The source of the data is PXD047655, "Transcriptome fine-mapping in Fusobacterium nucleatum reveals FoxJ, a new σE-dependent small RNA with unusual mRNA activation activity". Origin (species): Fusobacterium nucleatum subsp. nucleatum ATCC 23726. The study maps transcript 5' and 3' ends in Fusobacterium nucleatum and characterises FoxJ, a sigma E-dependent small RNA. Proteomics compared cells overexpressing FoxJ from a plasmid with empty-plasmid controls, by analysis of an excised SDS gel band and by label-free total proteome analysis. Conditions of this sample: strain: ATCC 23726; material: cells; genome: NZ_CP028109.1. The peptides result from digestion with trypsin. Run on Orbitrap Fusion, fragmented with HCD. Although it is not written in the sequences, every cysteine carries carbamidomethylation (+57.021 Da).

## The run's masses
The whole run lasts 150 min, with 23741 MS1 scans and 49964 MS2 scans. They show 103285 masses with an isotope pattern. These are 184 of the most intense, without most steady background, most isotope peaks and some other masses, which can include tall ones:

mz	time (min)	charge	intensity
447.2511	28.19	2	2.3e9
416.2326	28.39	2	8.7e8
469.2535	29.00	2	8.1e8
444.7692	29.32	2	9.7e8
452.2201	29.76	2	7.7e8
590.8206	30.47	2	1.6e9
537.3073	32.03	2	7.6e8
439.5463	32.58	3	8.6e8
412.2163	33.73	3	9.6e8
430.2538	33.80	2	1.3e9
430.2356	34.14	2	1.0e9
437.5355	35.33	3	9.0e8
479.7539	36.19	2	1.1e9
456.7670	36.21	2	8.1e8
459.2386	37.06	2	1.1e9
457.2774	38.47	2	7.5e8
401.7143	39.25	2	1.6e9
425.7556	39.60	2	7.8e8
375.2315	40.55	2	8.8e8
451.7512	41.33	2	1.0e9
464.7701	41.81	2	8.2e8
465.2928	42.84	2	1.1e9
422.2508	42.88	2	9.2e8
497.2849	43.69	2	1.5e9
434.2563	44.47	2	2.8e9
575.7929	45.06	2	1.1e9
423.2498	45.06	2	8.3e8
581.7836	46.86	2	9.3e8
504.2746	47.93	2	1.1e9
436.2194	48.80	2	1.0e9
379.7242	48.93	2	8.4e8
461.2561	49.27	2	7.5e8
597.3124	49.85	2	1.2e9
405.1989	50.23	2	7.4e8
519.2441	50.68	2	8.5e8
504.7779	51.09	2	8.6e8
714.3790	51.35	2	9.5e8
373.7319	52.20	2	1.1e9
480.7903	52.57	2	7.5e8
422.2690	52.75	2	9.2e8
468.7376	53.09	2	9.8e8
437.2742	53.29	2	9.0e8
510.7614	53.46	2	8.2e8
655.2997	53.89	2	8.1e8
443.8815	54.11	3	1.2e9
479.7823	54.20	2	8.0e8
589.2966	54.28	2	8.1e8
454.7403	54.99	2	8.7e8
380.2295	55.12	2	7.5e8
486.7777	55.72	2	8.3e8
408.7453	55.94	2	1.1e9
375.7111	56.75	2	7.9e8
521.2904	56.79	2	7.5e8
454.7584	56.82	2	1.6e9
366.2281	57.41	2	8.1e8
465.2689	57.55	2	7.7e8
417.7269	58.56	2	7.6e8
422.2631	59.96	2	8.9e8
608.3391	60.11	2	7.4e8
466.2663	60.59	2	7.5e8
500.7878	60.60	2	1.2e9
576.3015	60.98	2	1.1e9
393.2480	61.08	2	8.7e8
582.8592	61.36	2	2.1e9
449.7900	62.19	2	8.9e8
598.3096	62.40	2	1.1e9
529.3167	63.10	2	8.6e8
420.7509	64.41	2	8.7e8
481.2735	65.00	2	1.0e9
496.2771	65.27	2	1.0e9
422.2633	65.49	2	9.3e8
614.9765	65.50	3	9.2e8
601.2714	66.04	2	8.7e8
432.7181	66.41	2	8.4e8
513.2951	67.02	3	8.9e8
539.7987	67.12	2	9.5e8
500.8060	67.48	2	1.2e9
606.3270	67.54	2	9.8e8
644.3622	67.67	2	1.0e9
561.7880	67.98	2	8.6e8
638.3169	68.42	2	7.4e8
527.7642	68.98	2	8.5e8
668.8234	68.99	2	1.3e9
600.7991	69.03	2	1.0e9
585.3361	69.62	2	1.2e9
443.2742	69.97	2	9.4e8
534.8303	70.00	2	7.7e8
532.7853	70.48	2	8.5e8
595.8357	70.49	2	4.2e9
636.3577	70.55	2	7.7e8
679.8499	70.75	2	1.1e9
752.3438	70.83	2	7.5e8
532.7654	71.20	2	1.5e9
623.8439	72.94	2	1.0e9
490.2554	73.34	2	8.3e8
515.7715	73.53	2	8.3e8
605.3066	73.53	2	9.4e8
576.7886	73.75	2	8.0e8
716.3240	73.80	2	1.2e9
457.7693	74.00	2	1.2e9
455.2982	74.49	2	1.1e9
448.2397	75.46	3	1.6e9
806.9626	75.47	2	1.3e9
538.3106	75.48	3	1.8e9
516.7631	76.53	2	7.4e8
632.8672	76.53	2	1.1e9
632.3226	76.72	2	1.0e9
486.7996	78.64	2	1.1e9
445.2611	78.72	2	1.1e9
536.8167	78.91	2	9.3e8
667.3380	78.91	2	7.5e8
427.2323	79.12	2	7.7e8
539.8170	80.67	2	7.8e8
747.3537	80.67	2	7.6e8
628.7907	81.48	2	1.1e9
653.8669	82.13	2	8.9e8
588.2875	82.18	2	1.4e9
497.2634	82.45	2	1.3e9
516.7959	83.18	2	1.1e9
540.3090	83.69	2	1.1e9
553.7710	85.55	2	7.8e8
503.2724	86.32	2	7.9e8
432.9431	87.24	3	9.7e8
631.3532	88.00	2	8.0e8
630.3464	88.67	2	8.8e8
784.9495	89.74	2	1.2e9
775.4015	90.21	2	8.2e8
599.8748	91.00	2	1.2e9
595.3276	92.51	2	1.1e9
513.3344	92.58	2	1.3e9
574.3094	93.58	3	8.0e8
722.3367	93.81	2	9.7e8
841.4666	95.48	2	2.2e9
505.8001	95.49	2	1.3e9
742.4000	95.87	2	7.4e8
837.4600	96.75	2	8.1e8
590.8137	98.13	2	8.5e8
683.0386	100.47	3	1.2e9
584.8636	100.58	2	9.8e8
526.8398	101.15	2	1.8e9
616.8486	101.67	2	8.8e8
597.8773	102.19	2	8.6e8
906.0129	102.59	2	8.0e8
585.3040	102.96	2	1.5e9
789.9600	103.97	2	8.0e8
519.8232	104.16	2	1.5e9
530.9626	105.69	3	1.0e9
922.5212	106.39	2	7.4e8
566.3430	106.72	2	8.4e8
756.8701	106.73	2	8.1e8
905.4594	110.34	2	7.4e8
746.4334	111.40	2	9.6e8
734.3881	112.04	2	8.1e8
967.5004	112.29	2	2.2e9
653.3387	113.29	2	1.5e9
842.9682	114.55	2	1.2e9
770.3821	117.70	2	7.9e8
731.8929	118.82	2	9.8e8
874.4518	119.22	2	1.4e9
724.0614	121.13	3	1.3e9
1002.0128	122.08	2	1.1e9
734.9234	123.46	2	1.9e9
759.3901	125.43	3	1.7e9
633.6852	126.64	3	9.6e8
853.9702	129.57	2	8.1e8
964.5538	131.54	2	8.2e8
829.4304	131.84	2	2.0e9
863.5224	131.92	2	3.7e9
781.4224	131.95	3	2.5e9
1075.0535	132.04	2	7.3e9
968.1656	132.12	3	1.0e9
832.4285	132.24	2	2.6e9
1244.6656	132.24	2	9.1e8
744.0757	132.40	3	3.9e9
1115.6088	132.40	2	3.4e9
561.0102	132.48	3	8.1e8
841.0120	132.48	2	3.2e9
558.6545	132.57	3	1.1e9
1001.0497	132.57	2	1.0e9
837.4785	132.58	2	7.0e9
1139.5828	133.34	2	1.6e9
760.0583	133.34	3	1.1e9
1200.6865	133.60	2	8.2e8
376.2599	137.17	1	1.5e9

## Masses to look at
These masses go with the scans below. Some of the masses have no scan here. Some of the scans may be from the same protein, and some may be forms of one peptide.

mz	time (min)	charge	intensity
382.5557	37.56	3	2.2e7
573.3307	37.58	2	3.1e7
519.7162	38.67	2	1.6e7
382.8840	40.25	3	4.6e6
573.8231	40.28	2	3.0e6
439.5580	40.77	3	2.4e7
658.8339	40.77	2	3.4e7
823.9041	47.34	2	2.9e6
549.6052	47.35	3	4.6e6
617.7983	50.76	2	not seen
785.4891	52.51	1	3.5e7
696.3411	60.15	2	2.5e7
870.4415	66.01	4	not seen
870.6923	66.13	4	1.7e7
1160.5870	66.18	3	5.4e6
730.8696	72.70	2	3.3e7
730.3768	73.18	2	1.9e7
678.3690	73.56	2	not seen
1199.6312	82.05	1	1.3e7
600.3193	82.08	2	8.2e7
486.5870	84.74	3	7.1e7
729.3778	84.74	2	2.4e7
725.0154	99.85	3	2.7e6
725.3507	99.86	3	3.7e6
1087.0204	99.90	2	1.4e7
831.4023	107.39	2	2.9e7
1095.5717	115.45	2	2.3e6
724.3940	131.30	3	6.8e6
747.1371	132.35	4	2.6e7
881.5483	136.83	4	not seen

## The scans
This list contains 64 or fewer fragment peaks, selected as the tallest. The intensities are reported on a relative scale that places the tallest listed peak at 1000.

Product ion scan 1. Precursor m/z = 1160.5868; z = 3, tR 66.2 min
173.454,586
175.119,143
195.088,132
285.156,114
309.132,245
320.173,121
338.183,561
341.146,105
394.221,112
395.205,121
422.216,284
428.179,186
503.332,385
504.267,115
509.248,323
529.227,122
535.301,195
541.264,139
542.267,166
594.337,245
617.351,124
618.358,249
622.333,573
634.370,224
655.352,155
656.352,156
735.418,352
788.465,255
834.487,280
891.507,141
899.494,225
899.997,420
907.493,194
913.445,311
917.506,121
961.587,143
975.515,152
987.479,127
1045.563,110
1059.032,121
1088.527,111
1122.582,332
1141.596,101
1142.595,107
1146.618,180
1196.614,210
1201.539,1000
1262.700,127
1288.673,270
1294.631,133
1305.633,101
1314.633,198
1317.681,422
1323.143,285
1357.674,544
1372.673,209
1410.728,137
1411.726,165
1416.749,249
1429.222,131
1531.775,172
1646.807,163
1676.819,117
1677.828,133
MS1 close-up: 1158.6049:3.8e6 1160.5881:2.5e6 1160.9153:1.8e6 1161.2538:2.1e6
Call: TVHGNIIVGPTASDVENKDDVGNTQEGLDTVRK picked at isotope +1
Assignment confidence: very likely
From: FAD dependent oxidoreductase (glpO, D5RC44)
Labelled peaks: 195.088 [internal HG]; 285.156 [internal GNI]; 309.132 [internal HGN]; 320.173 [b3-H2O+]; 338.183 [b3+]; 395.205 [b4+]; 422.216 [internal HGNI]; 503.332 [y4+]; 509.248 [b5+]; 594.337 [a6+]; 618.358 [y5+]; 622.333 [b6+]; 735.418 [b7+]; 788.465 [y7+]; 834.487 [b8+]; 891.507 [b9+]; 899.494 [y8-H2O+]; 917.506 [y8+]; 1045.563 [y9+]; 1059.032 [y19++]; 1146.618 [y10+]; 1294.631 [y24++]; 1314.633 [y25-NH3++]; 1317.681 [y12+]; 1323.143 [y25++]; 1372.673 [y26++]; 1416.749 [y13+]; 1429.222 [y27++]; 1531.775 [y14+]; 1646.807 [y15+]

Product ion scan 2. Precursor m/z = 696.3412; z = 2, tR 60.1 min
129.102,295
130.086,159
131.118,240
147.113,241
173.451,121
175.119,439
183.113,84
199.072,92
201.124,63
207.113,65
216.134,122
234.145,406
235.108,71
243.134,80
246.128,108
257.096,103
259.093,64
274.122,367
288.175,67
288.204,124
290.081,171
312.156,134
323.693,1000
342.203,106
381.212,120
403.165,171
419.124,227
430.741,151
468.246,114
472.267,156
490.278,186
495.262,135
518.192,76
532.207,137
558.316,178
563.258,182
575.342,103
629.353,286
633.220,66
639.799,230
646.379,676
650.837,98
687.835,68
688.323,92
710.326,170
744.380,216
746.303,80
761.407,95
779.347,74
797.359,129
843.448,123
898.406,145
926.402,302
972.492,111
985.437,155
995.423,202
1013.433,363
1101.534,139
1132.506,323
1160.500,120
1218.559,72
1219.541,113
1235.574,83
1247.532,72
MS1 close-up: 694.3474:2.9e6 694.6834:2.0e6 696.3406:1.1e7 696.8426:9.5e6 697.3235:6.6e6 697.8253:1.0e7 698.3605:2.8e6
Call: LCEEVDAPFRR
Assignment confidence: near certain
From: FAD dependent oxidoreductase (glpO, D5RC44)
Labelled peaks: 175.119 [y1+]; 246.128 [a2+]; 259.093 [internal EE]; 274.122 [b2+]; 290.081 [internal CE]; 323.693 [y5++]; 403.165 [b3+]; 419.124 [internal CEE]; 430.741 [y7++]; 472.267 [internal APFR]; 495.262 [y8++]; 518.192 [internal CEEV]; 532.207 [b4+]; 558.316 [y4-NH3+]; 575.342 [y4+]; 629.353 [y5-NH3+]; 639.799 [y10++]; 646.379 [y5+]; 687.835 [parent-NH3++]; 744.380 [y6-NH3+]; 746.303 [b6+]; 761.407 [y6+]; 843.448 [y7-NH3+]; 972.492 [y8-NH3+]; 1101.534 [y9-NH3+]
Probably mixed in: RNYEFSESFSK, charge 2, m/z 697.32; its peaks: 147.113 [y1+]; 234.145 [y2+]; 381.212 [y3+]; 468.246 [y4+]; 563.258 [b4+]; 710.326 [b5+]; 797.359 [b6+]; 926.402 [b7+]; 1013.433 [b8+]; 1160.500 [b9+]; 1247.532 [b10+]

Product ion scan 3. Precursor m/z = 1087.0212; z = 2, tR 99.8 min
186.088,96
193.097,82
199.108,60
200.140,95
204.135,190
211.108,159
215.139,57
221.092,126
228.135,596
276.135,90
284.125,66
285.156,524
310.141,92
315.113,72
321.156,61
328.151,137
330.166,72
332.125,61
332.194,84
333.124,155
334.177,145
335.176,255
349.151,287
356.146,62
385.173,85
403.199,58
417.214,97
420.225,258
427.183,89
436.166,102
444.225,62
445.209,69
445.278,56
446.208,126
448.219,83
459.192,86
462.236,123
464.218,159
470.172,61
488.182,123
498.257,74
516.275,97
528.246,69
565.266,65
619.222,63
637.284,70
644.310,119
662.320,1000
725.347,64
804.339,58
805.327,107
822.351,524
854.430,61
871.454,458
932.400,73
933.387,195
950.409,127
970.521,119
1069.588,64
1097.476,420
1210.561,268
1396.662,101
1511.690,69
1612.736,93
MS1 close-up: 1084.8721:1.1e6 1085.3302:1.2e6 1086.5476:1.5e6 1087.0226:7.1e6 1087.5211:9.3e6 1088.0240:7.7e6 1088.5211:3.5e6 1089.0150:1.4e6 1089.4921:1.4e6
Call: VQGYLTDSVIFQCPTEMGK
Assignment confidence: near certain
From: FAD dependent oxidoreductase (glpO, D5RC44)
Labelled peaks: 186.088 [internal QG]; 193.097 [internal GY-CO]; 199.108 [internal PT]; 200.140 [a2+]; 204.135 [y2+]; 211.108 [b2-NH3+]; 215.139 [internal LT]; 221.092 [internal GY]; 228.135 [b2+]; 276.135 [internal FQ]; 285.156 [b3+]; 310.141 [internal PTE-H2O]; 328.151 [internal PTE]; 330.166 [internal LTD]; 334.177 [internal GYL]; 335.176 [y3+]; 349.151 [internal QGY]; 420.225 [a4+]; 436.166 [internal FQC]; 446.208 [y4-H2O+]; 448.219 [b4+]; 459.192 [internal PTEM]; 462.236 [internal QGYL]; 464.218 [y4+]; 488.182 [internal CPTE]; 565.266 [y5+]; 644.310 [y6-H2O+]; 662.320 [y6+]; 804.339 [y7-H2O+]; 805.327 [y7-NH3+]; 822.351 [y7+]; 932.400 [y8-H2O+]; 933.387 [y8-NH3+]; 950.409 [y8+]; 1097.476 [y9+]; 1210.561 [y10+]; 1396.662 [y12+]; 1612.736 [y14+]

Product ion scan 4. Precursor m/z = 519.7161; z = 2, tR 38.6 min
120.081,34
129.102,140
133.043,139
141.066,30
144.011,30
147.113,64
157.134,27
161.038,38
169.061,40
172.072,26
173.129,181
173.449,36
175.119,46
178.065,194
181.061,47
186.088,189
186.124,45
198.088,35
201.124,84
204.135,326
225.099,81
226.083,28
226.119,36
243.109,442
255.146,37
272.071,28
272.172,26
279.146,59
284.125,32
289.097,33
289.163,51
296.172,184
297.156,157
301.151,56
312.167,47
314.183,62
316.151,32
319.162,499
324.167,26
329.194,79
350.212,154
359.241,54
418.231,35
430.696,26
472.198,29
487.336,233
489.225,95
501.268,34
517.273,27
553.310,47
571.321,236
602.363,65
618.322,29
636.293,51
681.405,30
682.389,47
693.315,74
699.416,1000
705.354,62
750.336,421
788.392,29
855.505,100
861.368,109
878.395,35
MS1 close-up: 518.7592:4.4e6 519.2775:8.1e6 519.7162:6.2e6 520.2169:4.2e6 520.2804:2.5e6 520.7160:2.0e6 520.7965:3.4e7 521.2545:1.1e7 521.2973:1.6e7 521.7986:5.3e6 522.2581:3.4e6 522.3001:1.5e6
Call: CQGGFCGPR
Assignment confidence: near certain
From: FAD dependent oxidoreductase (glpO, D5RC44)
Labelled peaks: 120.081 [Imm-F]; 133.043 [a1+]; 175.119 [y1+]; 255.146 [y2-NH3+]; 272.071 [b2-NH3+]; 272.172 [y2+]; 289.097 [b2+]; 312.167 [y3-NH3+]; 329.194 [y3+]; 472.198 [y4-NH3+]; 489.225 [y4+]; 636.293 [y5+]; 693.315 [y6+]; 750.336 [y7+]; 861.368 [y8-NH3+]; 878.395 [y8+]

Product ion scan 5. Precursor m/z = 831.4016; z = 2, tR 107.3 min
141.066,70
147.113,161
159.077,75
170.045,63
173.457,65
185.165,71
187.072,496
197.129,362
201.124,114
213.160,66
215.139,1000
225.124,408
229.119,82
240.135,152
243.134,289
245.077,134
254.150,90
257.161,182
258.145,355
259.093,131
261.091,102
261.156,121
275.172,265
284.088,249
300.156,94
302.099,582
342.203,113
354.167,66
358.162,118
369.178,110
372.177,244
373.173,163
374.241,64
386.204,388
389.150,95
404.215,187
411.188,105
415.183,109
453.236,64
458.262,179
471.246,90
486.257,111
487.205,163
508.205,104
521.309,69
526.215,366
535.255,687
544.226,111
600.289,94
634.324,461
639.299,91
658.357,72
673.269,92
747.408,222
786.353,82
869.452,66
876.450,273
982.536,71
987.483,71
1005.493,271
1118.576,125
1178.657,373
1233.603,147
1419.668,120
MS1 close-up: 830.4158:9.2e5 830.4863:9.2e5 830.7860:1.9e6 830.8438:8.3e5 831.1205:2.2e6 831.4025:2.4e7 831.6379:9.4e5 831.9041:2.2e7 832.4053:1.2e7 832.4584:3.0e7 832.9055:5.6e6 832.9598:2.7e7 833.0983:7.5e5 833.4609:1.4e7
Call: ELGEDLEEIVMEQK
Assignment confidence: near certain
From: FAD dependent oxidoreductase (glpO, D5RC44)
Labelled peaks: 147.113 [y1+]; 159.077 [internal GE-CO]; 185.165 [internal IV-CO]; 187.072 [internal GE]; 201.124 [internal DL-CO]; 213.160 [internal IV]; 215.139 [a2+]; 225.124 [b2-H2O+]; 229.119 [internal DL]; 243.134 [b2+]; 245.077 [internal ED]; 257.161 [y2-H2O+]; 258.145 [y2-NH3+]; 259.093 [internal EE]; 261.091 [internal ME]; 275.172 [y2+]; 284.088 [internal GED-H2O]; 300.156 [b3+]; 302.099 [internal GED]; 342.203 [internal EIV]; 354.167 [internal LEE-H2O]; 358.162 [internal EDL]; 372.177 [internal LEE]; 386.204 [y3-H2O+]; 389.150 [internal MEQ]; 404.215 [y3+]; 411.188 [b4-H2O+]; 415.183 [internal LGED]; 471.246 [internal EEIV]; 487.205 [internal EDLE]; 526.215 [b5-H2O+]; 535.255 [y4+]; 544.226 [b5+]; 634.324 [y5+]; 639.299 [b6-H2O+]; 747.408 [y6+]; 786.353 [b7+]; 876.450 [y7+]; 987.483 [y8-H2O+]; 1005.493 [y8+]; 1118.576 [y9+]; 1233.603 [y10+]; 1419.668 [y12+]

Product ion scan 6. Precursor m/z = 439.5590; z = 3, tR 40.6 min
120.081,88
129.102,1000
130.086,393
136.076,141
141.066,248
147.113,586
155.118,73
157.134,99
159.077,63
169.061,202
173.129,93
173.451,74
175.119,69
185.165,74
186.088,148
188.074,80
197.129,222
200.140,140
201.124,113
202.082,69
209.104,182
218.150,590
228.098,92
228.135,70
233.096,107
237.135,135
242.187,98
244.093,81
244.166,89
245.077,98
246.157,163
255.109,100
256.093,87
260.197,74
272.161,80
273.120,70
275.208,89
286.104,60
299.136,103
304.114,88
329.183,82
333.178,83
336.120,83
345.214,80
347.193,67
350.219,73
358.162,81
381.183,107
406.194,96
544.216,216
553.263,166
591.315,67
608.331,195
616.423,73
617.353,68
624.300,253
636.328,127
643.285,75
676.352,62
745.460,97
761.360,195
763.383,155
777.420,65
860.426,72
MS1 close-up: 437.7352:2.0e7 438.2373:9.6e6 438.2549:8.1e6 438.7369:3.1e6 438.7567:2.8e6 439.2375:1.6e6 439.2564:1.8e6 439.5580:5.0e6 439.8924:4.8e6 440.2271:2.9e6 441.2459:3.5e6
Call: ANSAIVHAGYDAK
Assignment confidence: near certain
From: FAD dependent oxidoreductase (glpO, D5RC44)
Labelled peaks: 129.102 [y1-H2O+]; 130.086 [y1-NH3+]; 136.076 [Imm-Y]; 147.113 [y1+]; 169.061 [b2-NH3+]; 186.088 [b2+]; 200.140 [y2-H2O+]; 201.124 [y2-NH3+]; 218.150 [y2+]; 255.109 [b3-H2O+]; 256.093 [b3-NH3+]; 272.161 [internal SAI]; 273.120 [b3+]; 333.178 [y3+]; 336.120 [internal GYD]; 350.219 [internal IVH]; 381.183 [y7++]; 553.263 [y5+]; 624.300 [y6+]; 761.360 [y7+]; 860.426 [y8+]

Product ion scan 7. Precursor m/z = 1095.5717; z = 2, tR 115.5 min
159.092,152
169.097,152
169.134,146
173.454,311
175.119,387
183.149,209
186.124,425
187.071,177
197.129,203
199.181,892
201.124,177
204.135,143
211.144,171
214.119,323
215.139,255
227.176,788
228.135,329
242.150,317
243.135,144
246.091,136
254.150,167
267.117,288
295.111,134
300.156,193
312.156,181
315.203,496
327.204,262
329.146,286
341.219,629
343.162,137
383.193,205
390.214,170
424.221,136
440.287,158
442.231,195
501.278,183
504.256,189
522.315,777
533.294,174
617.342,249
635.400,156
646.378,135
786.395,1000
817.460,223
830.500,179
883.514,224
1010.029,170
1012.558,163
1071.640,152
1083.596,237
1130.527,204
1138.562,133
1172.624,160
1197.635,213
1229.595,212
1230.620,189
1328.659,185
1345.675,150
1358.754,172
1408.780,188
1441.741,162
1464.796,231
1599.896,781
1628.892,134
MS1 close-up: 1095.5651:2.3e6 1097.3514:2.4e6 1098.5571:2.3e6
Call: EAVAALYAGTAGITGPWELATK
Assignment confidence: toss-up
From: FAD dependent oxidoreductase (glpO, D5RC44), if the peptide is right
Labelled peaks: 159.092 [Imm-W]; 300.156 [b3+]; 424.221 [b5-H2O+]; 442.231 [b5+]; 1172.624 [y11+]; 1328.659 [b15-H2O+]

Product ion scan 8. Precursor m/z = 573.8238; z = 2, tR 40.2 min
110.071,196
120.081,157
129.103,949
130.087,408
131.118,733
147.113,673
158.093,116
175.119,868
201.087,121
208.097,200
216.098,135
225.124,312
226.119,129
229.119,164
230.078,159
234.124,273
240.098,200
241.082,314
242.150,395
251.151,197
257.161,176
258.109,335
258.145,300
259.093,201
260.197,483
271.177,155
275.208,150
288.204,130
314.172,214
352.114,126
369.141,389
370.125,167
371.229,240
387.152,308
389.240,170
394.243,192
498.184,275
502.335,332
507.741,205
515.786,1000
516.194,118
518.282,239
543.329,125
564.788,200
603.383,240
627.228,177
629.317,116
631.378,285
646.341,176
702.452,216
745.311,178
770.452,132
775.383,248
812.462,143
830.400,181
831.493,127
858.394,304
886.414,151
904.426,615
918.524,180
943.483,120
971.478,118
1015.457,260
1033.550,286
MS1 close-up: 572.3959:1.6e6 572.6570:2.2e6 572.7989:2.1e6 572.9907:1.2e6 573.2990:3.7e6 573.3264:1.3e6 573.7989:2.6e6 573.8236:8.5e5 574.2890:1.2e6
Call: LN[Deamidated]SEVTNIKK
Assignment confidence: near certain
From: FAD dependent oxidoreductase (glpO, D5RC44)
Labelled peaks: 129.103 [y1-H2O+]; 130.087 [y1-NH3+]; 147.113 [y1+]; 229.119 [b2+]; 275.208 [y2+]; 502.335 [y4+]; 603.383 [y5+]; 702.452 [y6+]; 831.493 [y7+]; 918.524 [y8+]; 1033.550 [y9+]

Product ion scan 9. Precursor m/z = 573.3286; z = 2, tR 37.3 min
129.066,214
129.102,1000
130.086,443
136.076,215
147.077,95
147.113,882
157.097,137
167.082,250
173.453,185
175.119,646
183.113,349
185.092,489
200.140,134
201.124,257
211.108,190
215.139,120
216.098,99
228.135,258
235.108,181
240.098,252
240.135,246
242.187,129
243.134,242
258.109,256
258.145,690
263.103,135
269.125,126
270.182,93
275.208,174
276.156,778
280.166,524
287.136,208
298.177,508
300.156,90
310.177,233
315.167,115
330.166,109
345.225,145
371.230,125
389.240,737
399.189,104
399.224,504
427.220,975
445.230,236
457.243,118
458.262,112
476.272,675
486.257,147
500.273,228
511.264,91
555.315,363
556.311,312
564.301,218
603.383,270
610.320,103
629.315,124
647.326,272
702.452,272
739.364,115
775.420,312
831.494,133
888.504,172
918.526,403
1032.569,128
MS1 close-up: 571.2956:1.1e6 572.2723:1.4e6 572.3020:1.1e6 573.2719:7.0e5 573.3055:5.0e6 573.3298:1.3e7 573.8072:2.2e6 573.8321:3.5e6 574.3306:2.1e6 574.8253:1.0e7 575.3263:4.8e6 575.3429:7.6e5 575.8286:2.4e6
Against scan 8, the neutral mass is about 0.99 Da lighter. Shared peaks include scan 8's y1+, y2+, y5+, y6+, y7+ and y8+. Shifted by that mass: that scan's b2+ to 228.135, y9+ to 1032.569.
Call: LNSEVTNIKK
Assignment confidence: near certain
From: FAD dependent oxidoreductase (glpO, D5RC44)
Labelled peaks: 129.102 [y1-H2O+]; 130.086 [y1-NH3+]; 147.113 [y1+]; 200.140 [a2+]; 211.108 [b2-NH3+]; 228.135 [b2+]; 275.208 [y2+]; 315.167 [b3+]; 500.273 [b9++]; 603.383 [y5+]; 702.452 [y6+]; 831.494 [y7+]; 918.526 [y8+]; 1032.569 [y9+]

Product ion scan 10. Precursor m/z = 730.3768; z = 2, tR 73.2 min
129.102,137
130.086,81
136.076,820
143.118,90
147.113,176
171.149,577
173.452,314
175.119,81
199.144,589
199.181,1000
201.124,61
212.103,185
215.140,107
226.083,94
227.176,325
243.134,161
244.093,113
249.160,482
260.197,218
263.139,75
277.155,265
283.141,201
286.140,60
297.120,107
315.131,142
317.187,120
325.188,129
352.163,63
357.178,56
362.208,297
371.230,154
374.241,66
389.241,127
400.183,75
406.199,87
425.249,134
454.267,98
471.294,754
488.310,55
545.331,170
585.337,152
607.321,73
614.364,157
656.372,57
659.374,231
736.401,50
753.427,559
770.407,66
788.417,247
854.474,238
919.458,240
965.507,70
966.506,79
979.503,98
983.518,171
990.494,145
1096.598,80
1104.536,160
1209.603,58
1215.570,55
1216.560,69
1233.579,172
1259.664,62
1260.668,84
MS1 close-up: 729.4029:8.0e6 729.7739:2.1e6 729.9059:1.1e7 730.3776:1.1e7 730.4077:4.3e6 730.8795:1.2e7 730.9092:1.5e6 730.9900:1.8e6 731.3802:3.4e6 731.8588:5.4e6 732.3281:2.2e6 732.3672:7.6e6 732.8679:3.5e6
Call: LIENAMENGVELK
Assignment confidence: near certain
From: FAD dependent oxidoreductase (glpO, D5RC44)
Labelled peaks: 129.102 [y1-H2O+]; 130.086 [y1-NH3+]; 147.113 [y1+]; 199.181 [a2+]; 227.176 [b2+]; 260.197 [y2+]; 286.140 [internal GVE]; 297.120 [internal ENA-H2O]; 315.131 [internal ENA]; 357.178 [internal IEN]; 371.230 [y3-H2O+]; 389.241 [y3+]; 400.183 [internal ENGV]; 488.310 [y4+]; 545.331 [y5+]; 659.374 [y6+]; 770.407 [y7-H2O+]; 788.417 [y7+]; 919.458 [y8+]; 990.494 [y9+]; 1104.536 [y10+]; 1215.570 [y11-H2O+]; 1216.560 [y11-NH3+]; 1233.579 [y11+]

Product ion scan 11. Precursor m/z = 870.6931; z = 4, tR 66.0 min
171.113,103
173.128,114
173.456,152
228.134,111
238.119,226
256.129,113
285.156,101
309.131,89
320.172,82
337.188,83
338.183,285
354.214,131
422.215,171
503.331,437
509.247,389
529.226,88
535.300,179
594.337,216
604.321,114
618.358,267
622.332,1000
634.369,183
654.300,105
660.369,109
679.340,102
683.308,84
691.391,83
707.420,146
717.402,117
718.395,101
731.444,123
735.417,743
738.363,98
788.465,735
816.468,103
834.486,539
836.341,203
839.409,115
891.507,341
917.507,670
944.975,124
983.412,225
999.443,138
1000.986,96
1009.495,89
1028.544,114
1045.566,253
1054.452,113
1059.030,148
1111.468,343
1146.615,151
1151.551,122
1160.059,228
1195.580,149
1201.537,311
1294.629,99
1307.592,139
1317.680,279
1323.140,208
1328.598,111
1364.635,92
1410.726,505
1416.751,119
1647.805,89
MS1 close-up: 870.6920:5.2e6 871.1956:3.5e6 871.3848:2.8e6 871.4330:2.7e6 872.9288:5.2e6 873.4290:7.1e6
Call: TVHGNIIVGPTASDVENKDDVGNTQEGLDTVRK picked at isotope +1
Assignment confidence: very likely
From: FAD dependent oxidoreductase (glpO, D5RC44)
Labelled peaks: 171.113 [internal GL]; 173.128 [a2+]; 228.134 [internal NI]; 238.119 [internal GPT-H2O]; 256.129 [internal GPT]; 285.156 [internal GNI]; 309.131 [internal HGN]; 320.172 [b3-H2O+]; 338.183 [b3+]; 422.215 [internal HGNI]; 503.331 [y4+]; 509.247 [b5+]; 594.337 [a6+]; 604.321 [b6-H2O+]; 618.358 [y5+]; 622.332 [b6+]; 707.420 [a7+]; 717.402 [b7-H2O+]; 718.395 [b7-NH3+]; 731.444 [y6+]; 735.417 [b7+]; 788.465 [y7+]; 816.468 [b8-H2O+]; 834.486 [b8+]; 891.507 [b9+]; 917.507 [y8+]; 944.975 [y17++]; 1000.986 [y18-NH3++]; 1009.495 [y18++]; 1028.544 [y9-NH3+]; 1045.566 [y9+]; 1059.030 [y19++]; 1146.615 [y10+]; 1151.551 [y21-NH3++]; 1160.059 [y21++]; 1195.580 [y22++]; 1294.629 [y24++]; 1317.680 [y12+]; 1323.140 [y25++]; 1416.751 [y13+]

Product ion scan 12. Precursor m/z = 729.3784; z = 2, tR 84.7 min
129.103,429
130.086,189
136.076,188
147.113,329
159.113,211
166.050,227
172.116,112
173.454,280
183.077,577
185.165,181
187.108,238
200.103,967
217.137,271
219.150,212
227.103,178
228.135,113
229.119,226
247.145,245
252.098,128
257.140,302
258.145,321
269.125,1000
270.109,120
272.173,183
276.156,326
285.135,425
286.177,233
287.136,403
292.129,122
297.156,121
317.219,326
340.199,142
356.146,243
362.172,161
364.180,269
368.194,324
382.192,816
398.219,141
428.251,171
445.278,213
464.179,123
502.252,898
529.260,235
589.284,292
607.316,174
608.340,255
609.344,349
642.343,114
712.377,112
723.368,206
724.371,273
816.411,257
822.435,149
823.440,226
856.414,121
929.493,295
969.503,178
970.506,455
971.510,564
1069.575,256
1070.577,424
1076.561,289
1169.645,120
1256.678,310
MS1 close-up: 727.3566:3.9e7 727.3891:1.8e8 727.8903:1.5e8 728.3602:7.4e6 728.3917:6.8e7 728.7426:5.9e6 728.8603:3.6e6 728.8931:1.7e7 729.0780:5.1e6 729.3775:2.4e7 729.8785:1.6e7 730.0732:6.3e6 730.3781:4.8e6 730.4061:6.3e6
Call: MIHFINLSPEEK
Assignment confidence: near certain
From: FAD dependent oxidoreductase (glpO, D5RC44)
Labelled peaks: 129.103 [y1-H2O+]; 130.086 [y1-NH3+]; 147.113 [y1+]; 217.137 [a2+]; 258.145 [y2-H2O+]; 276.156 [y2+]; 356.146 [internal PEE]; 364.180 [b3-H2O+]; 382.192 [b3+]; 398.219 [internal IHF]; 428.251 [internal INLS]; 502.252 [y4+]; 529.260 [b4+]; 589.284 [y5+]; 607.316 [y10++]; 642.343 [b5+]; 816.411 [y7+]; 929.493 [y8+]; 1076.561 [y9+]

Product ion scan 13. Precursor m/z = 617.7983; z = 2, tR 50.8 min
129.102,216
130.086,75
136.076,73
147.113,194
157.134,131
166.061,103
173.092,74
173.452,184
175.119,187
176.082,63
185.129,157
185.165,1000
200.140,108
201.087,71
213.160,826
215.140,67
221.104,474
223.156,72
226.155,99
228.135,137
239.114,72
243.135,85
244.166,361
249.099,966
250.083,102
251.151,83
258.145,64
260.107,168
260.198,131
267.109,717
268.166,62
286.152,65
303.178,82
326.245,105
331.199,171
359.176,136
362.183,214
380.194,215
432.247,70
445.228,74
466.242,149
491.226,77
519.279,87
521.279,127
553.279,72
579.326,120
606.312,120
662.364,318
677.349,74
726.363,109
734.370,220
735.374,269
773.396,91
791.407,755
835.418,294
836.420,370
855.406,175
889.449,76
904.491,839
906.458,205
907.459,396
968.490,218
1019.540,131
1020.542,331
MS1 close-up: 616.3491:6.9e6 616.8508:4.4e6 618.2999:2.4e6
Call: EHLEM[Oxidation]LYQR
Assignment confidence: near certain
From: FAD dependent oxidoreductase (glpO, D5RC44)
Labelled peaks: 136.076 [Imm-Y]; 175.119 [y1+]; 239.114 [a2+]; 249.099 [b2-H2O+]; 267.109 [b2+]; 286.152 [y2-NH3+]; 303.178 [y2+]; 362.183 [b3-H2O+]; 380.194 [b3+]; 466.242 [y3+]; 491.226 [b4-H2O+]; 521.279 [y8-CH4SO++]; 553.279 [y8++]; 579.326 [y4+]; 662.364 [y5-CH4SO+]; 726.363 [y5+]; 791.407 [y6-CH4SO+]; 855.406 [y6+]; 904.491 [y7-CH4SO+]; 968.490 [y7+]
Probably mixed in: LVIATGASSTSPK, charge 2, m/z 616.35; its peaks: 147.113 [y1+]; 213.160 [b2+]; 244.166 [y2+]; 326.245 [b3+]; 331.199 [y3+]; 432.247 [y4+]; 519.279 [y5+]; 606.312 [y6+]; 677.349 [y7+]; 734.370 [y8+]; 835.418 [y9+]; 906.458 [y10+]; 1019.540 [y11+]

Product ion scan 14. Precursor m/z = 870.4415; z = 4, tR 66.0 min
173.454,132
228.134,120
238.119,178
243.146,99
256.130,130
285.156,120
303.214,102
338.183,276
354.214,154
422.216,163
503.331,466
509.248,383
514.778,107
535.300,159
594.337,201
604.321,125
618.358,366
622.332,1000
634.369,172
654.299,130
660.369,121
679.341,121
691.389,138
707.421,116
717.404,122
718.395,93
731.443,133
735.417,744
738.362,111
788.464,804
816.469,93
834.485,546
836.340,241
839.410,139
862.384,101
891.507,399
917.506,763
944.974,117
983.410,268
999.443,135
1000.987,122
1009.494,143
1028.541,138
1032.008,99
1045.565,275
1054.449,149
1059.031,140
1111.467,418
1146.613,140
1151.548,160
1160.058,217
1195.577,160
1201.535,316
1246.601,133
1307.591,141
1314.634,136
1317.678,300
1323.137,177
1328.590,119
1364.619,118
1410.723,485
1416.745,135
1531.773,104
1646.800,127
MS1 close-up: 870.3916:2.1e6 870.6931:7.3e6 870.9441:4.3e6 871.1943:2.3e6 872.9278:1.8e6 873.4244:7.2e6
Call: TVHGNIIVGPTASDVENKDDVGNTQEGLDTVRK
Assignment confidence: near certain
From: FAD dependent oxidoreductase (glpO, D5RC44)
Labelled peaks: 228.134 [internal NI]; 238.119 [internal GPT-H2O]; 243.146 [internal NK]; 256.130 [internal GPT]; 285.156 [internal GNI]; 303.214 [y2+]; 338.183 [b3+]; 422.216 [internal HGNI]; 503.331 [y4+]; 509.248 [b5+]; 514.778 [y9-NH3++]; 594.337 [a6+]; 604.321 [b6-H2O+]; 618.358 [y5+]; 622.332 [b6+]; 707.421 [a7+]; 717.404 [b7-H2O+]; 718.395 [b7-NH3+]; 731.443 [y6+]; 735.417 [b7+]; 788.464 [y7+]; 816.469 [b8-H2O+]; 834.485 [b8+]; 891.507 [b9+]; 917.506 [y8+]; 944.974 [y17++]; 1000.987 [y18-NH3++]; 1009.494 [y18++]; 1028.541 [y9-NH3+]; 1032.008 [b20++]; 1045.565 [y9+]; 1059.031 [y19++]; 1146.613 [y10+]; 1151.548 [y21-NH3++]; 1160.058 [y21++]; 1195.577 [y22++]; 1314.634 [y25-NH3++]; 1317.678 [y12+]; 1323.137 [y25++]; 1416.745 [y13+]; 1531.773 [y14+]; 1646.800 [y15+]

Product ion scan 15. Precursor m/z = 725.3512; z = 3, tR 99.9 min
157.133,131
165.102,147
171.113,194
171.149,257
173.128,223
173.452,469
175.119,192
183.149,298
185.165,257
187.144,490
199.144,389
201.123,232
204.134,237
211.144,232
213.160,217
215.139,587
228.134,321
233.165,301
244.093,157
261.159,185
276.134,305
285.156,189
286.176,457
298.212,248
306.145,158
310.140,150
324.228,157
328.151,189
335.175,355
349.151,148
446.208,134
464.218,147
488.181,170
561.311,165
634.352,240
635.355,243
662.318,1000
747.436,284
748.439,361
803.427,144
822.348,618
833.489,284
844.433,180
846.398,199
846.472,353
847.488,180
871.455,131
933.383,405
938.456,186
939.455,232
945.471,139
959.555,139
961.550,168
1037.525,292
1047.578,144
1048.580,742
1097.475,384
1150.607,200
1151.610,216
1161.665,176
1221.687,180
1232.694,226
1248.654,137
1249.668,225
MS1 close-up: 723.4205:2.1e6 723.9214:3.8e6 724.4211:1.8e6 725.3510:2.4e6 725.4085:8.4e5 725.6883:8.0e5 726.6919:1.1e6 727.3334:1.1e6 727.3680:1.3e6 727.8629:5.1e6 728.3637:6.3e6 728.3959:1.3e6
Call: VQGYLTDSVIFQCPTEMGK picked at isotope +1
Assignment confidence: near certain
From: FAD dependent oxidoreductase (glpO, D5RC44)
Labelled peaks: 204.134 [y2+]; 228.134 [b2+]; 285.156 [b3+]; 310.140 [internal PTE-H2O]; 328.151 [internal PTE]; 335.175 [y3+]; 349.151 [internal QGY]; 446.208 [y4-H2O+]; 464.218 [y4+]; 488.181 [internal CPTE]; 662.318 [y6+]; 822.348 [y7+]; 846.398 [b8-H2O+]; 933.383 [y8-NH3+]; 945.471 [b9-H2O+]; 1097.475 [y9+]

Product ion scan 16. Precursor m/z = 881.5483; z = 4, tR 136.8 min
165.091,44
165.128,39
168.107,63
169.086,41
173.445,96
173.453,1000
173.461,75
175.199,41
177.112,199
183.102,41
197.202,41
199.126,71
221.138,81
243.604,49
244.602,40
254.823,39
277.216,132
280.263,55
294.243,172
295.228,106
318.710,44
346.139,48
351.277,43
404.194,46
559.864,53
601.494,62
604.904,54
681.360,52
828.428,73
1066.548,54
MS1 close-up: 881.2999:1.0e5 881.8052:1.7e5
Call: unidentified

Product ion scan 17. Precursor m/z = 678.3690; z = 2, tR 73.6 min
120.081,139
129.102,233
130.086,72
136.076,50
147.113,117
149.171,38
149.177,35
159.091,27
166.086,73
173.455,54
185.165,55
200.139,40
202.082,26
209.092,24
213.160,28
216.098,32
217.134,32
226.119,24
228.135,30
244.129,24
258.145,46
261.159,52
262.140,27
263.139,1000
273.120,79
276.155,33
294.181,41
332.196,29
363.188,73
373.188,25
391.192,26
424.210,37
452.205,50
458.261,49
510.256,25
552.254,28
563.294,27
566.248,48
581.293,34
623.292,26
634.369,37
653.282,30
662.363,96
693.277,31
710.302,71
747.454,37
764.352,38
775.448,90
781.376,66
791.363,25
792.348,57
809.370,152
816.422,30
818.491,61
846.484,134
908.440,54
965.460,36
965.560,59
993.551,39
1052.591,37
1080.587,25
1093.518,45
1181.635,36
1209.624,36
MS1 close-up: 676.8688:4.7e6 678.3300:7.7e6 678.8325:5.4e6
Call: RVGSYVLAFSEK
Assignment confidence: near certain
From: FAD dependent oxidoreductase (glpO, D5RC44)
Labelled peaks: 120.081 [Imm-F]; 129.102 [y1-H2O+]; 130.086 [y1-NH3+]; 136.076 [Imm-Y]; 147.113 [y1+]; 226.119 [internal VGS-H2O]; 244.129 [internal VGS]; 258.145 [y2-H2O+]; 276.155 [y2+]; 332.196 [internal LAF]; 363.188 [y3+]; 510.256 [y4+]; 563.294 [b5+]; 581.293 [y5+]; 634.369 [a6+]; 662.363 [b6+]; 747.454 [a7+]; 775.448 [b7+]; 818.491 [a8+]; 846.484 [b8+]; 965.560 [a9+]; 993.551 [b9+]; 1052.591 [a10+]; 1080.587 [b10+]; 1181.635 [a11+]; 1209.624 [b11+]

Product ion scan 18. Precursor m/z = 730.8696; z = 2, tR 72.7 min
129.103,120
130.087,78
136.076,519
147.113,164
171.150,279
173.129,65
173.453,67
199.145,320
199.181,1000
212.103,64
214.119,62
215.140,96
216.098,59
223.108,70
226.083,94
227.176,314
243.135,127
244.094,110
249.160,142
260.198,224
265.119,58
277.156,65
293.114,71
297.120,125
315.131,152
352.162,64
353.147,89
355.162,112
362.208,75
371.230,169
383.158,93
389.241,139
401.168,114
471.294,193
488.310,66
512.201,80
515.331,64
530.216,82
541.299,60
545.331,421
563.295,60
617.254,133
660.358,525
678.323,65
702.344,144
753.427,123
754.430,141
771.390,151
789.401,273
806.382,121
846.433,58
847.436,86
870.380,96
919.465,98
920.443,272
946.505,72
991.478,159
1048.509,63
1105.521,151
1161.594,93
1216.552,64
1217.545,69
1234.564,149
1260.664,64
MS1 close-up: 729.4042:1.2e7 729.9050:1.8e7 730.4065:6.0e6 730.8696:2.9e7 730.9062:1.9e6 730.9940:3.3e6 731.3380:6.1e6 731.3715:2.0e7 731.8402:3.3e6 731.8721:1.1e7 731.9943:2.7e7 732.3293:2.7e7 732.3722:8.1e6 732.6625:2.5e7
Compared with scan 10, the neutral mass is about 0.99 Da heavier. The peaks in common include that scan's b2+, y1+, y2+, y3+, y4+ and y5+. Moved by the same mass: scan 10's y6+ to 660.358, y7+ to 789.401, y8+ to 920.443, y9+ to 991.478, y10+ to 1105.521.
Call: LIENAMEN[Deamidated]GVELK
Assignment confidence: near certain
From: FAD dependent oxidoreductase (glpO, D5RC44)
Labelled peaks: 129.103 [y1-H2O+]; 130.087 [y1-NH3+]; 147.113 [y1+]; 199.181 [a2+]; 215.140 [internal IE-CO]; 216.098 [internal EN-CO]; 226.083 [internal EN-H2O]; 227.176 [b2+]; 243.135 [internal IE]; 244.094 [internal EN]; 260.198 [y2+]; 297.120 [internal ENA-H2O]; 315.131 [internal ENA]; 371.230 [y3-H2O+]; 389.241 [y3+]; 401.168 [internal EN[Deamidated]GV]; 488.310 [y4+]; 541.299 [b5+]; 545.331 [y5+]; 660.358 [y6+]; 771.390 [y7-H2O+]; 789.401 [y7+]; 920.443 [y8+]; 991.478 [y9+]; 1105.521 [y10+]; 1216.552 [y11-H2O+]; 1217.545 [y11-NH3+]; 1234.564 [y11+]

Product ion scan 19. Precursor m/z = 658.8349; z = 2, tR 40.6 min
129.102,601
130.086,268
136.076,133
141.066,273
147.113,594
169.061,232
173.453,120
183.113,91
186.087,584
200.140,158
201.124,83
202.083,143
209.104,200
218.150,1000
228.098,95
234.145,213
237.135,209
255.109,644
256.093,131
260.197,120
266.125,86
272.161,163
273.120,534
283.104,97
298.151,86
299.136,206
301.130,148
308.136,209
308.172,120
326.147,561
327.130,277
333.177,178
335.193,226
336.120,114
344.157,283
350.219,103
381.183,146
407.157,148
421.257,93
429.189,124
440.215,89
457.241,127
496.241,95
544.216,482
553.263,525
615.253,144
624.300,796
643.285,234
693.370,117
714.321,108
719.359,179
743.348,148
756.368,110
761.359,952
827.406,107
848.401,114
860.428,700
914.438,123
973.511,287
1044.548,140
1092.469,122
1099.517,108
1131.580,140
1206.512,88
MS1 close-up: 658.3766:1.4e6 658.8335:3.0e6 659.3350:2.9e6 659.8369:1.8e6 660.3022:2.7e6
Same neutral mass as scan 6, in a different charge state and at about the same time. The peaks in common include that scan's y1+, y2+, y3+, y5+, y6+, y7+, y7++ and y8+.
Call: ANSAIVHAGYDAK
Assignment confidence: near certain
From: FAD dependent oxidoreductase (glpO, D5RC44)
Labelled peaks: 129.102 [y1-H2O+]; 130.086 [y1-NH3+]; 136.076 [Imm-Y]; 147.113 [y1+]; 169.061 [b2-NH3+]; 186.087 [b2+]; 200.140 [y2-H2O+]; 201.124 [y2-NH3+]; 202.083 [internal NS]; 209.104 [internal HA]; 218.150 [y2+]; 237.135 [internal VH]; 255.109 [b3-H2O+]; 256.093 [b3-NH3+]; 266.125 [internal HAG]; 272.161 [internal SAI]; 273.120 [b3+]; 308.172 [internal VHA]; 326.147 [b4-H2O+]; 327.130 [b4-NH3+]; 333.177 [y3+]; 336.120 [internal GYD]; 344.157 [b4+]; 350.219 [internal IVH]; 381.183 [y7++]; 407.157 [internal AGYD]; 421.257 [internal AIVH]; 429.189 [internal HAGY]; 440.215 [b5-NH3+]; 457.241 [b5+]; 496.241 [y4+]; 553.263 [y5+]; 624.300 [y6+]; 693.370 [b7+]; 743.348 [y7-H2O+]; 761.359 [y7+]; 860.428 [y8+]; 973.511 [y9+]; 1044.548 [y10+]; 1099.517 [b11+]; 1131.580 [y11+]

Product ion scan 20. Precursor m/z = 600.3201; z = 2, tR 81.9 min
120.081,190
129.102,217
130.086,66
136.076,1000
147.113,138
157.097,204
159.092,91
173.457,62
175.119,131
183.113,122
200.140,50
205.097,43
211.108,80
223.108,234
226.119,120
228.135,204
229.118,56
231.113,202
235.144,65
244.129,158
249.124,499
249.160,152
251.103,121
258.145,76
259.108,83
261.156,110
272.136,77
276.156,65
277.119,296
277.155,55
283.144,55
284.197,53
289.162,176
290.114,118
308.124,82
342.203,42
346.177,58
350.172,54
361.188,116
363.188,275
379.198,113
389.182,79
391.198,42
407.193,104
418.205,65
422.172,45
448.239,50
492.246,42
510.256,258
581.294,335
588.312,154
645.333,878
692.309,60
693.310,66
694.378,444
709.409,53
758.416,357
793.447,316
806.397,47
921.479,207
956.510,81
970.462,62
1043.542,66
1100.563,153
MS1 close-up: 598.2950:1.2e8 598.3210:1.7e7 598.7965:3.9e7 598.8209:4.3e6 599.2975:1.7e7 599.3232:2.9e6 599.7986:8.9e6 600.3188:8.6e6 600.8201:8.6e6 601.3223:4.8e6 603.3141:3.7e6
Against scan 17, this peptide measures about 156.10 Da lighter. The peaks in common include that scan's y1+, y2+, y3+, y4+ and y5+. Moved by the same mass: that scan's b5+ to 407.193 (b4+ here).
Call: VGSYVLAFSEK
Assignment confidence: near certain
From: FAD dependent oxidoreductase (glpO, D5RC44)
Labelled peaks: 120.081 [Imm-F]; 129.102 [a2+]; 130.086 [y1-NH3+]; 136.076 [Imm-Y]; 147.113 [y1+]; 157.097 [b2+]; 223.108 [internal SY-CO]; 226.119 [b3-H2O+]; 244.129 [b3+]; 251.103 [internal SY]; 258.145 [y2-H2O+]; 276.156 [y2+]; 284.197 [internal VLA]; 290.114 [internal GSY-H2O]; 308.124 [internal GSY]; 350.172 [internal SYV]; 363.188 [y3+]; 379.198 [a4+]; 389.182 [b4-H2O+]; 407.193 [b4+]; 492.246 [y4-H2O+]; 510.256 [y4+]; 581.294 [y5+]; 694.378 [y6+]; 793.447 [y7+]; 956.510 [y8+]; 1043.542 [y9+]; 1100.563 [y10+]

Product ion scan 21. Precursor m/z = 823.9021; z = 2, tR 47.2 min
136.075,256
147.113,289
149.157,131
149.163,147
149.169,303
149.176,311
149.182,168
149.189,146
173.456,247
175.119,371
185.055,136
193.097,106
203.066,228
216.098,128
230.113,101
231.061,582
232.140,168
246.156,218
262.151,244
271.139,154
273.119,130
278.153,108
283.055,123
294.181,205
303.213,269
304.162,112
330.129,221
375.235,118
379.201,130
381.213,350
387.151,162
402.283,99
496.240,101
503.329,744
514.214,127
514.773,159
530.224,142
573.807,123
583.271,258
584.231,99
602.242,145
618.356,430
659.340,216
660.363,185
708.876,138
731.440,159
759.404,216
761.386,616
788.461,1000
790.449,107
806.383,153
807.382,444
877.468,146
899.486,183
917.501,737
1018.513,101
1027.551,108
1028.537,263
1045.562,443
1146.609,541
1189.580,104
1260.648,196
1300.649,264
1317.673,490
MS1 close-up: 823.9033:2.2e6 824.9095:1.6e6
Against scan 14, this peptide measures about 1831.95 Da lighter. The peaks in common include scan 14's y4+, y5+, y6+, y7+, y8+, y9+, y10+ and y12+.
Call: DDVGNTQEGLDTVRK
Assignment confidence: near certain
From: FAD dependent oxidoreductase (glpO, D5RC44)
Labelled peaks: 147.113 [y1+]; 203.066 [a2+]; 216.098 [internal NT]; 230.113 [internal TQ]; 231.061 [b2+]; 271.139 [internal VGN]; 273.119 [internal GNT]; 303.213 [y2+]; 330.129 [b3+]; 387.151 [b4+]; 402.283 [y3+]; 503.329 [y4+]; 514.773 [y9-NH3++]; 573.807 [y10++]; 584.231 [b6-H2O+]; 602.242 [b6+]; 618.356 [y5+]; 659.340 [y12++]; 708.876 [y13++]; 731.440 [y6+]; 788.461 [y7+]; 899.486 [y8-H2O+]; 917.501 [y8+]; 1027.551 [y9-H2O+]; 1028.537 [y9-NH3+]; 1045.562 [y9+]; 1146.609 [y10+]; 1260.648 [y11+]; 1300.649 [y12-NH3+]; 1317.673 [y12+]

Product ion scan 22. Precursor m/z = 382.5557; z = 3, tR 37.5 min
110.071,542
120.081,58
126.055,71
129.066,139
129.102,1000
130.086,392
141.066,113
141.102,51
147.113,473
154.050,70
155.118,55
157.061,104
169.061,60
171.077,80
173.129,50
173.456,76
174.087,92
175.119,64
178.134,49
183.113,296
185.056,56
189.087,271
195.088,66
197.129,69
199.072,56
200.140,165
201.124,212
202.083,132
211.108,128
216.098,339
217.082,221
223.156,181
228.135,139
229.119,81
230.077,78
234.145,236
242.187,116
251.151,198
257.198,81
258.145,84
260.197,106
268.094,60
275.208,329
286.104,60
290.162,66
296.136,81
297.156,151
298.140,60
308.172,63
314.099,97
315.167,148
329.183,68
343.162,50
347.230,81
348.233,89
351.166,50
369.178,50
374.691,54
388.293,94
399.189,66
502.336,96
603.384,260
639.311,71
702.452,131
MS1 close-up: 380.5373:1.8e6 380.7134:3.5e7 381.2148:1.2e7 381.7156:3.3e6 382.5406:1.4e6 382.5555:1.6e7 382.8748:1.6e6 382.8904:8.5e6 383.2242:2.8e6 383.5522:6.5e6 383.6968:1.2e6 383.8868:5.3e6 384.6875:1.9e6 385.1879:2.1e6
The same neutral mass as scan 9, in a different charge state and at about the same time. The peaks in common include scan 9's b2+, b3+, y1+, y2+, y5+ and y6+.
Call: LNSEVTNIKK
Assignment confidence: near certain
From: FAD dependent oxidoreductase (glpO, D5RC44)
Labelled peaks: 129.102 [y1-H2O+]; 130.086 [y1-NH3+]; 147.113 [y1+]; 200.140 [a2+]; 211.108 [b2-NH3+]; 228.135 [b2+]; 257.198 [y2-H2O+]; 275.208 [y2+]; 297.156 [b3-H2O+]; 298.140 [b3-NH3+]; 315.167 [b3+]; 329.183 [internal TNI]; 388.293 [y3+]; 502.336 [y4+]; 603.384 [y5+]; 702.452 [y6+]

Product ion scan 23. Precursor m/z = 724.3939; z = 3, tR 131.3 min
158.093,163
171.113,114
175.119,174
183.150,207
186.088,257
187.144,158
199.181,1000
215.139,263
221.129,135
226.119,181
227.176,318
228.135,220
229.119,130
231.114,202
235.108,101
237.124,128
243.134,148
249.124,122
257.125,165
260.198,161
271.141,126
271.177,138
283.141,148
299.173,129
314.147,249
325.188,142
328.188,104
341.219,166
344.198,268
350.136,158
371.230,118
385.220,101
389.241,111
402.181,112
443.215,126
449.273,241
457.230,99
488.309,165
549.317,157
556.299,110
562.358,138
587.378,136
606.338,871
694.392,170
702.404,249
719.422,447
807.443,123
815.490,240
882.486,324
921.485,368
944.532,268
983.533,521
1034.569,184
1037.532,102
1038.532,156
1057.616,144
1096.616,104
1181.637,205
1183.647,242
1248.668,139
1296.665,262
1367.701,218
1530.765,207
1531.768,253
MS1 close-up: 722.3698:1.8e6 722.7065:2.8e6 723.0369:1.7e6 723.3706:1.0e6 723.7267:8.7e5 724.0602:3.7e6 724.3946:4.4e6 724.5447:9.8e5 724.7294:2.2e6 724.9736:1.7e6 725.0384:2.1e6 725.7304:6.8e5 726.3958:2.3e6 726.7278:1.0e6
Call: LINAAGVYADFINNMLSSKK picked at isotope +2
Assignment confidence: very likely
From: FAD dependent oxidoreductase (glpO, D5RC44)
Labelled peaks: 199.181 [a2+]; 227.176 [b2+]; 228.135 [internal AGV]; 257.125 [internal NAA]; 299.173 [internal INA]; 314.147 [internal NAAG]; 341.219 [b3+]; 350.136 [internal YAD]; 449.273 [y4+]; 562.358 [y5+]; 807.443 [y7+]; 921.485 [y8+]; 1034.569 [y9+]; 1181.637 [y10+]; 1248.668 [b12+]; 1296.665 [y11+]; 1367.701 [y12+]; 1530.765 [y13+]; 1531.768 [y13+ isotope]
Probably mixed in: VGNMVLVDDGLLELDVVEIK, charge 3, m/z 724.06; its peaks: 260.198 [y2+]; 271.141 [b3+]; 389.241 [y3+]; 402.181 [b4+]; 488.309 [y4+]; 587.378 [y5+]; 702.404 [y6+]; 815.490 [y7+]; 944.532 [y8+]; 1057.616 [y9+]

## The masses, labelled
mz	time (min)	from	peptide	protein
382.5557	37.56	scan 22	LNSEVTNIKK	glpO
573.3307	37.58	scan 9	LNSEVTNIKK	glpO
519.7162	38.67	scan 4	CQGGFCGPR	glpO
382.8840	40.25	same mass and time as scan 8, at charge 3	LN[Deamidated]SEVTNIKK	glpO
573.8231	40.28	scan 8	LN[Deamidated]SEVTNIKK	glpO
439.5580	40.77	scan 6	ANSAIVHAGYDAK	glpO
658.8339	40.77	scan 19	ANSAIVHAGYDAK	glpO
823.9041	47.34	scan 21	DDVGNTQEGLDTVRK	glpO
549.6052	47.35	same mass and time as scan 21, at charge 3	DDVGNTQEGLDTVRK	glpO
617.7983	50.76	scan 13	EHLEM[Oxidation]LYQR	glpO
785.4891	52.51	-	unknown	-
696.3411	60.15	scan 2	LCEEVDAPFRR	glpO
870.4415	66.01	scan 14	TVHGNIIVGPTASDVENKDDVGNTQEGLDTVRK	glpO
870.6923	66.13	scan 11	TVHGNIIVGPTASDVENKDDVGNTQEGLDTVRK picked at isotope +1	glpO
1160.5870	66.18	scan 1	TVHGNIIVGPTASDVENKDDVGNTQEGLDTVRK picked at isotope +1	glpO
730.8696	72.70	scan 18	LIENAMEN[Deamidated]GVELK	glpO
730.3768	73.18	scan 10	LIENAMENGVELK	glpO
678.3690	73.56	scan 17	RVGSYVLAFSEK	glpO
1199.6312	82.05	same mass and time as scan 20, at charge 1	VGSYVLAFSEK	glpO
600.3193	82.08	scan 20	VGSYVLAFSEK	glpO
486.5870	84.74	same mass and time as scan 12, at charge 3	MIHFINLSPEEK	glpO
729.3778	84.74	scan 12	MIHFINLSPEEK	glpO
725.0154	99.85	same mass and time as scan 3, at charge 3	VQGYLTDSVIFQCPTEMGK	glpO
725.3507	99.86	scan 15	VQGYLTDSVIFQCPTEMGK picked at isotope +1	glpO
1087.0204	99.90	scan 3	VQGYLTDSVIFQCPTEMGK	glpO
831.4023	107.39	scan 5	ELGEDLEEIVMEQK	glpO
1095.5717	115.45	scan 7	EAVAALYAGTAGITGPWELATK (uncertain)	glpO, if the peptide is right
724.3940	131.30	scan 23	LINAAGVYADFINNMLSSKK picked at isotope +2	glpO
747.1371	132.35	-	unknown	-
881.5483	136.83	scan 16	unknown	-

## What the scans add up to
- Scans 1, 2, 3, 4, 5, 6, 8, 9, 10, 11, 12, 13, 14, 15, 17, 18, 19, 20, 21, 22 and 23: 14 peptides of FAD dependent oxidoreductase (glpO, D5RC44). These scans cover residues 65-77, 96-117, 120-128, 177-199, 219-238, 254-272, 279-311, 396-407, 459-467 and 475-488 of its 498 residues. Scan 7 may belong here too.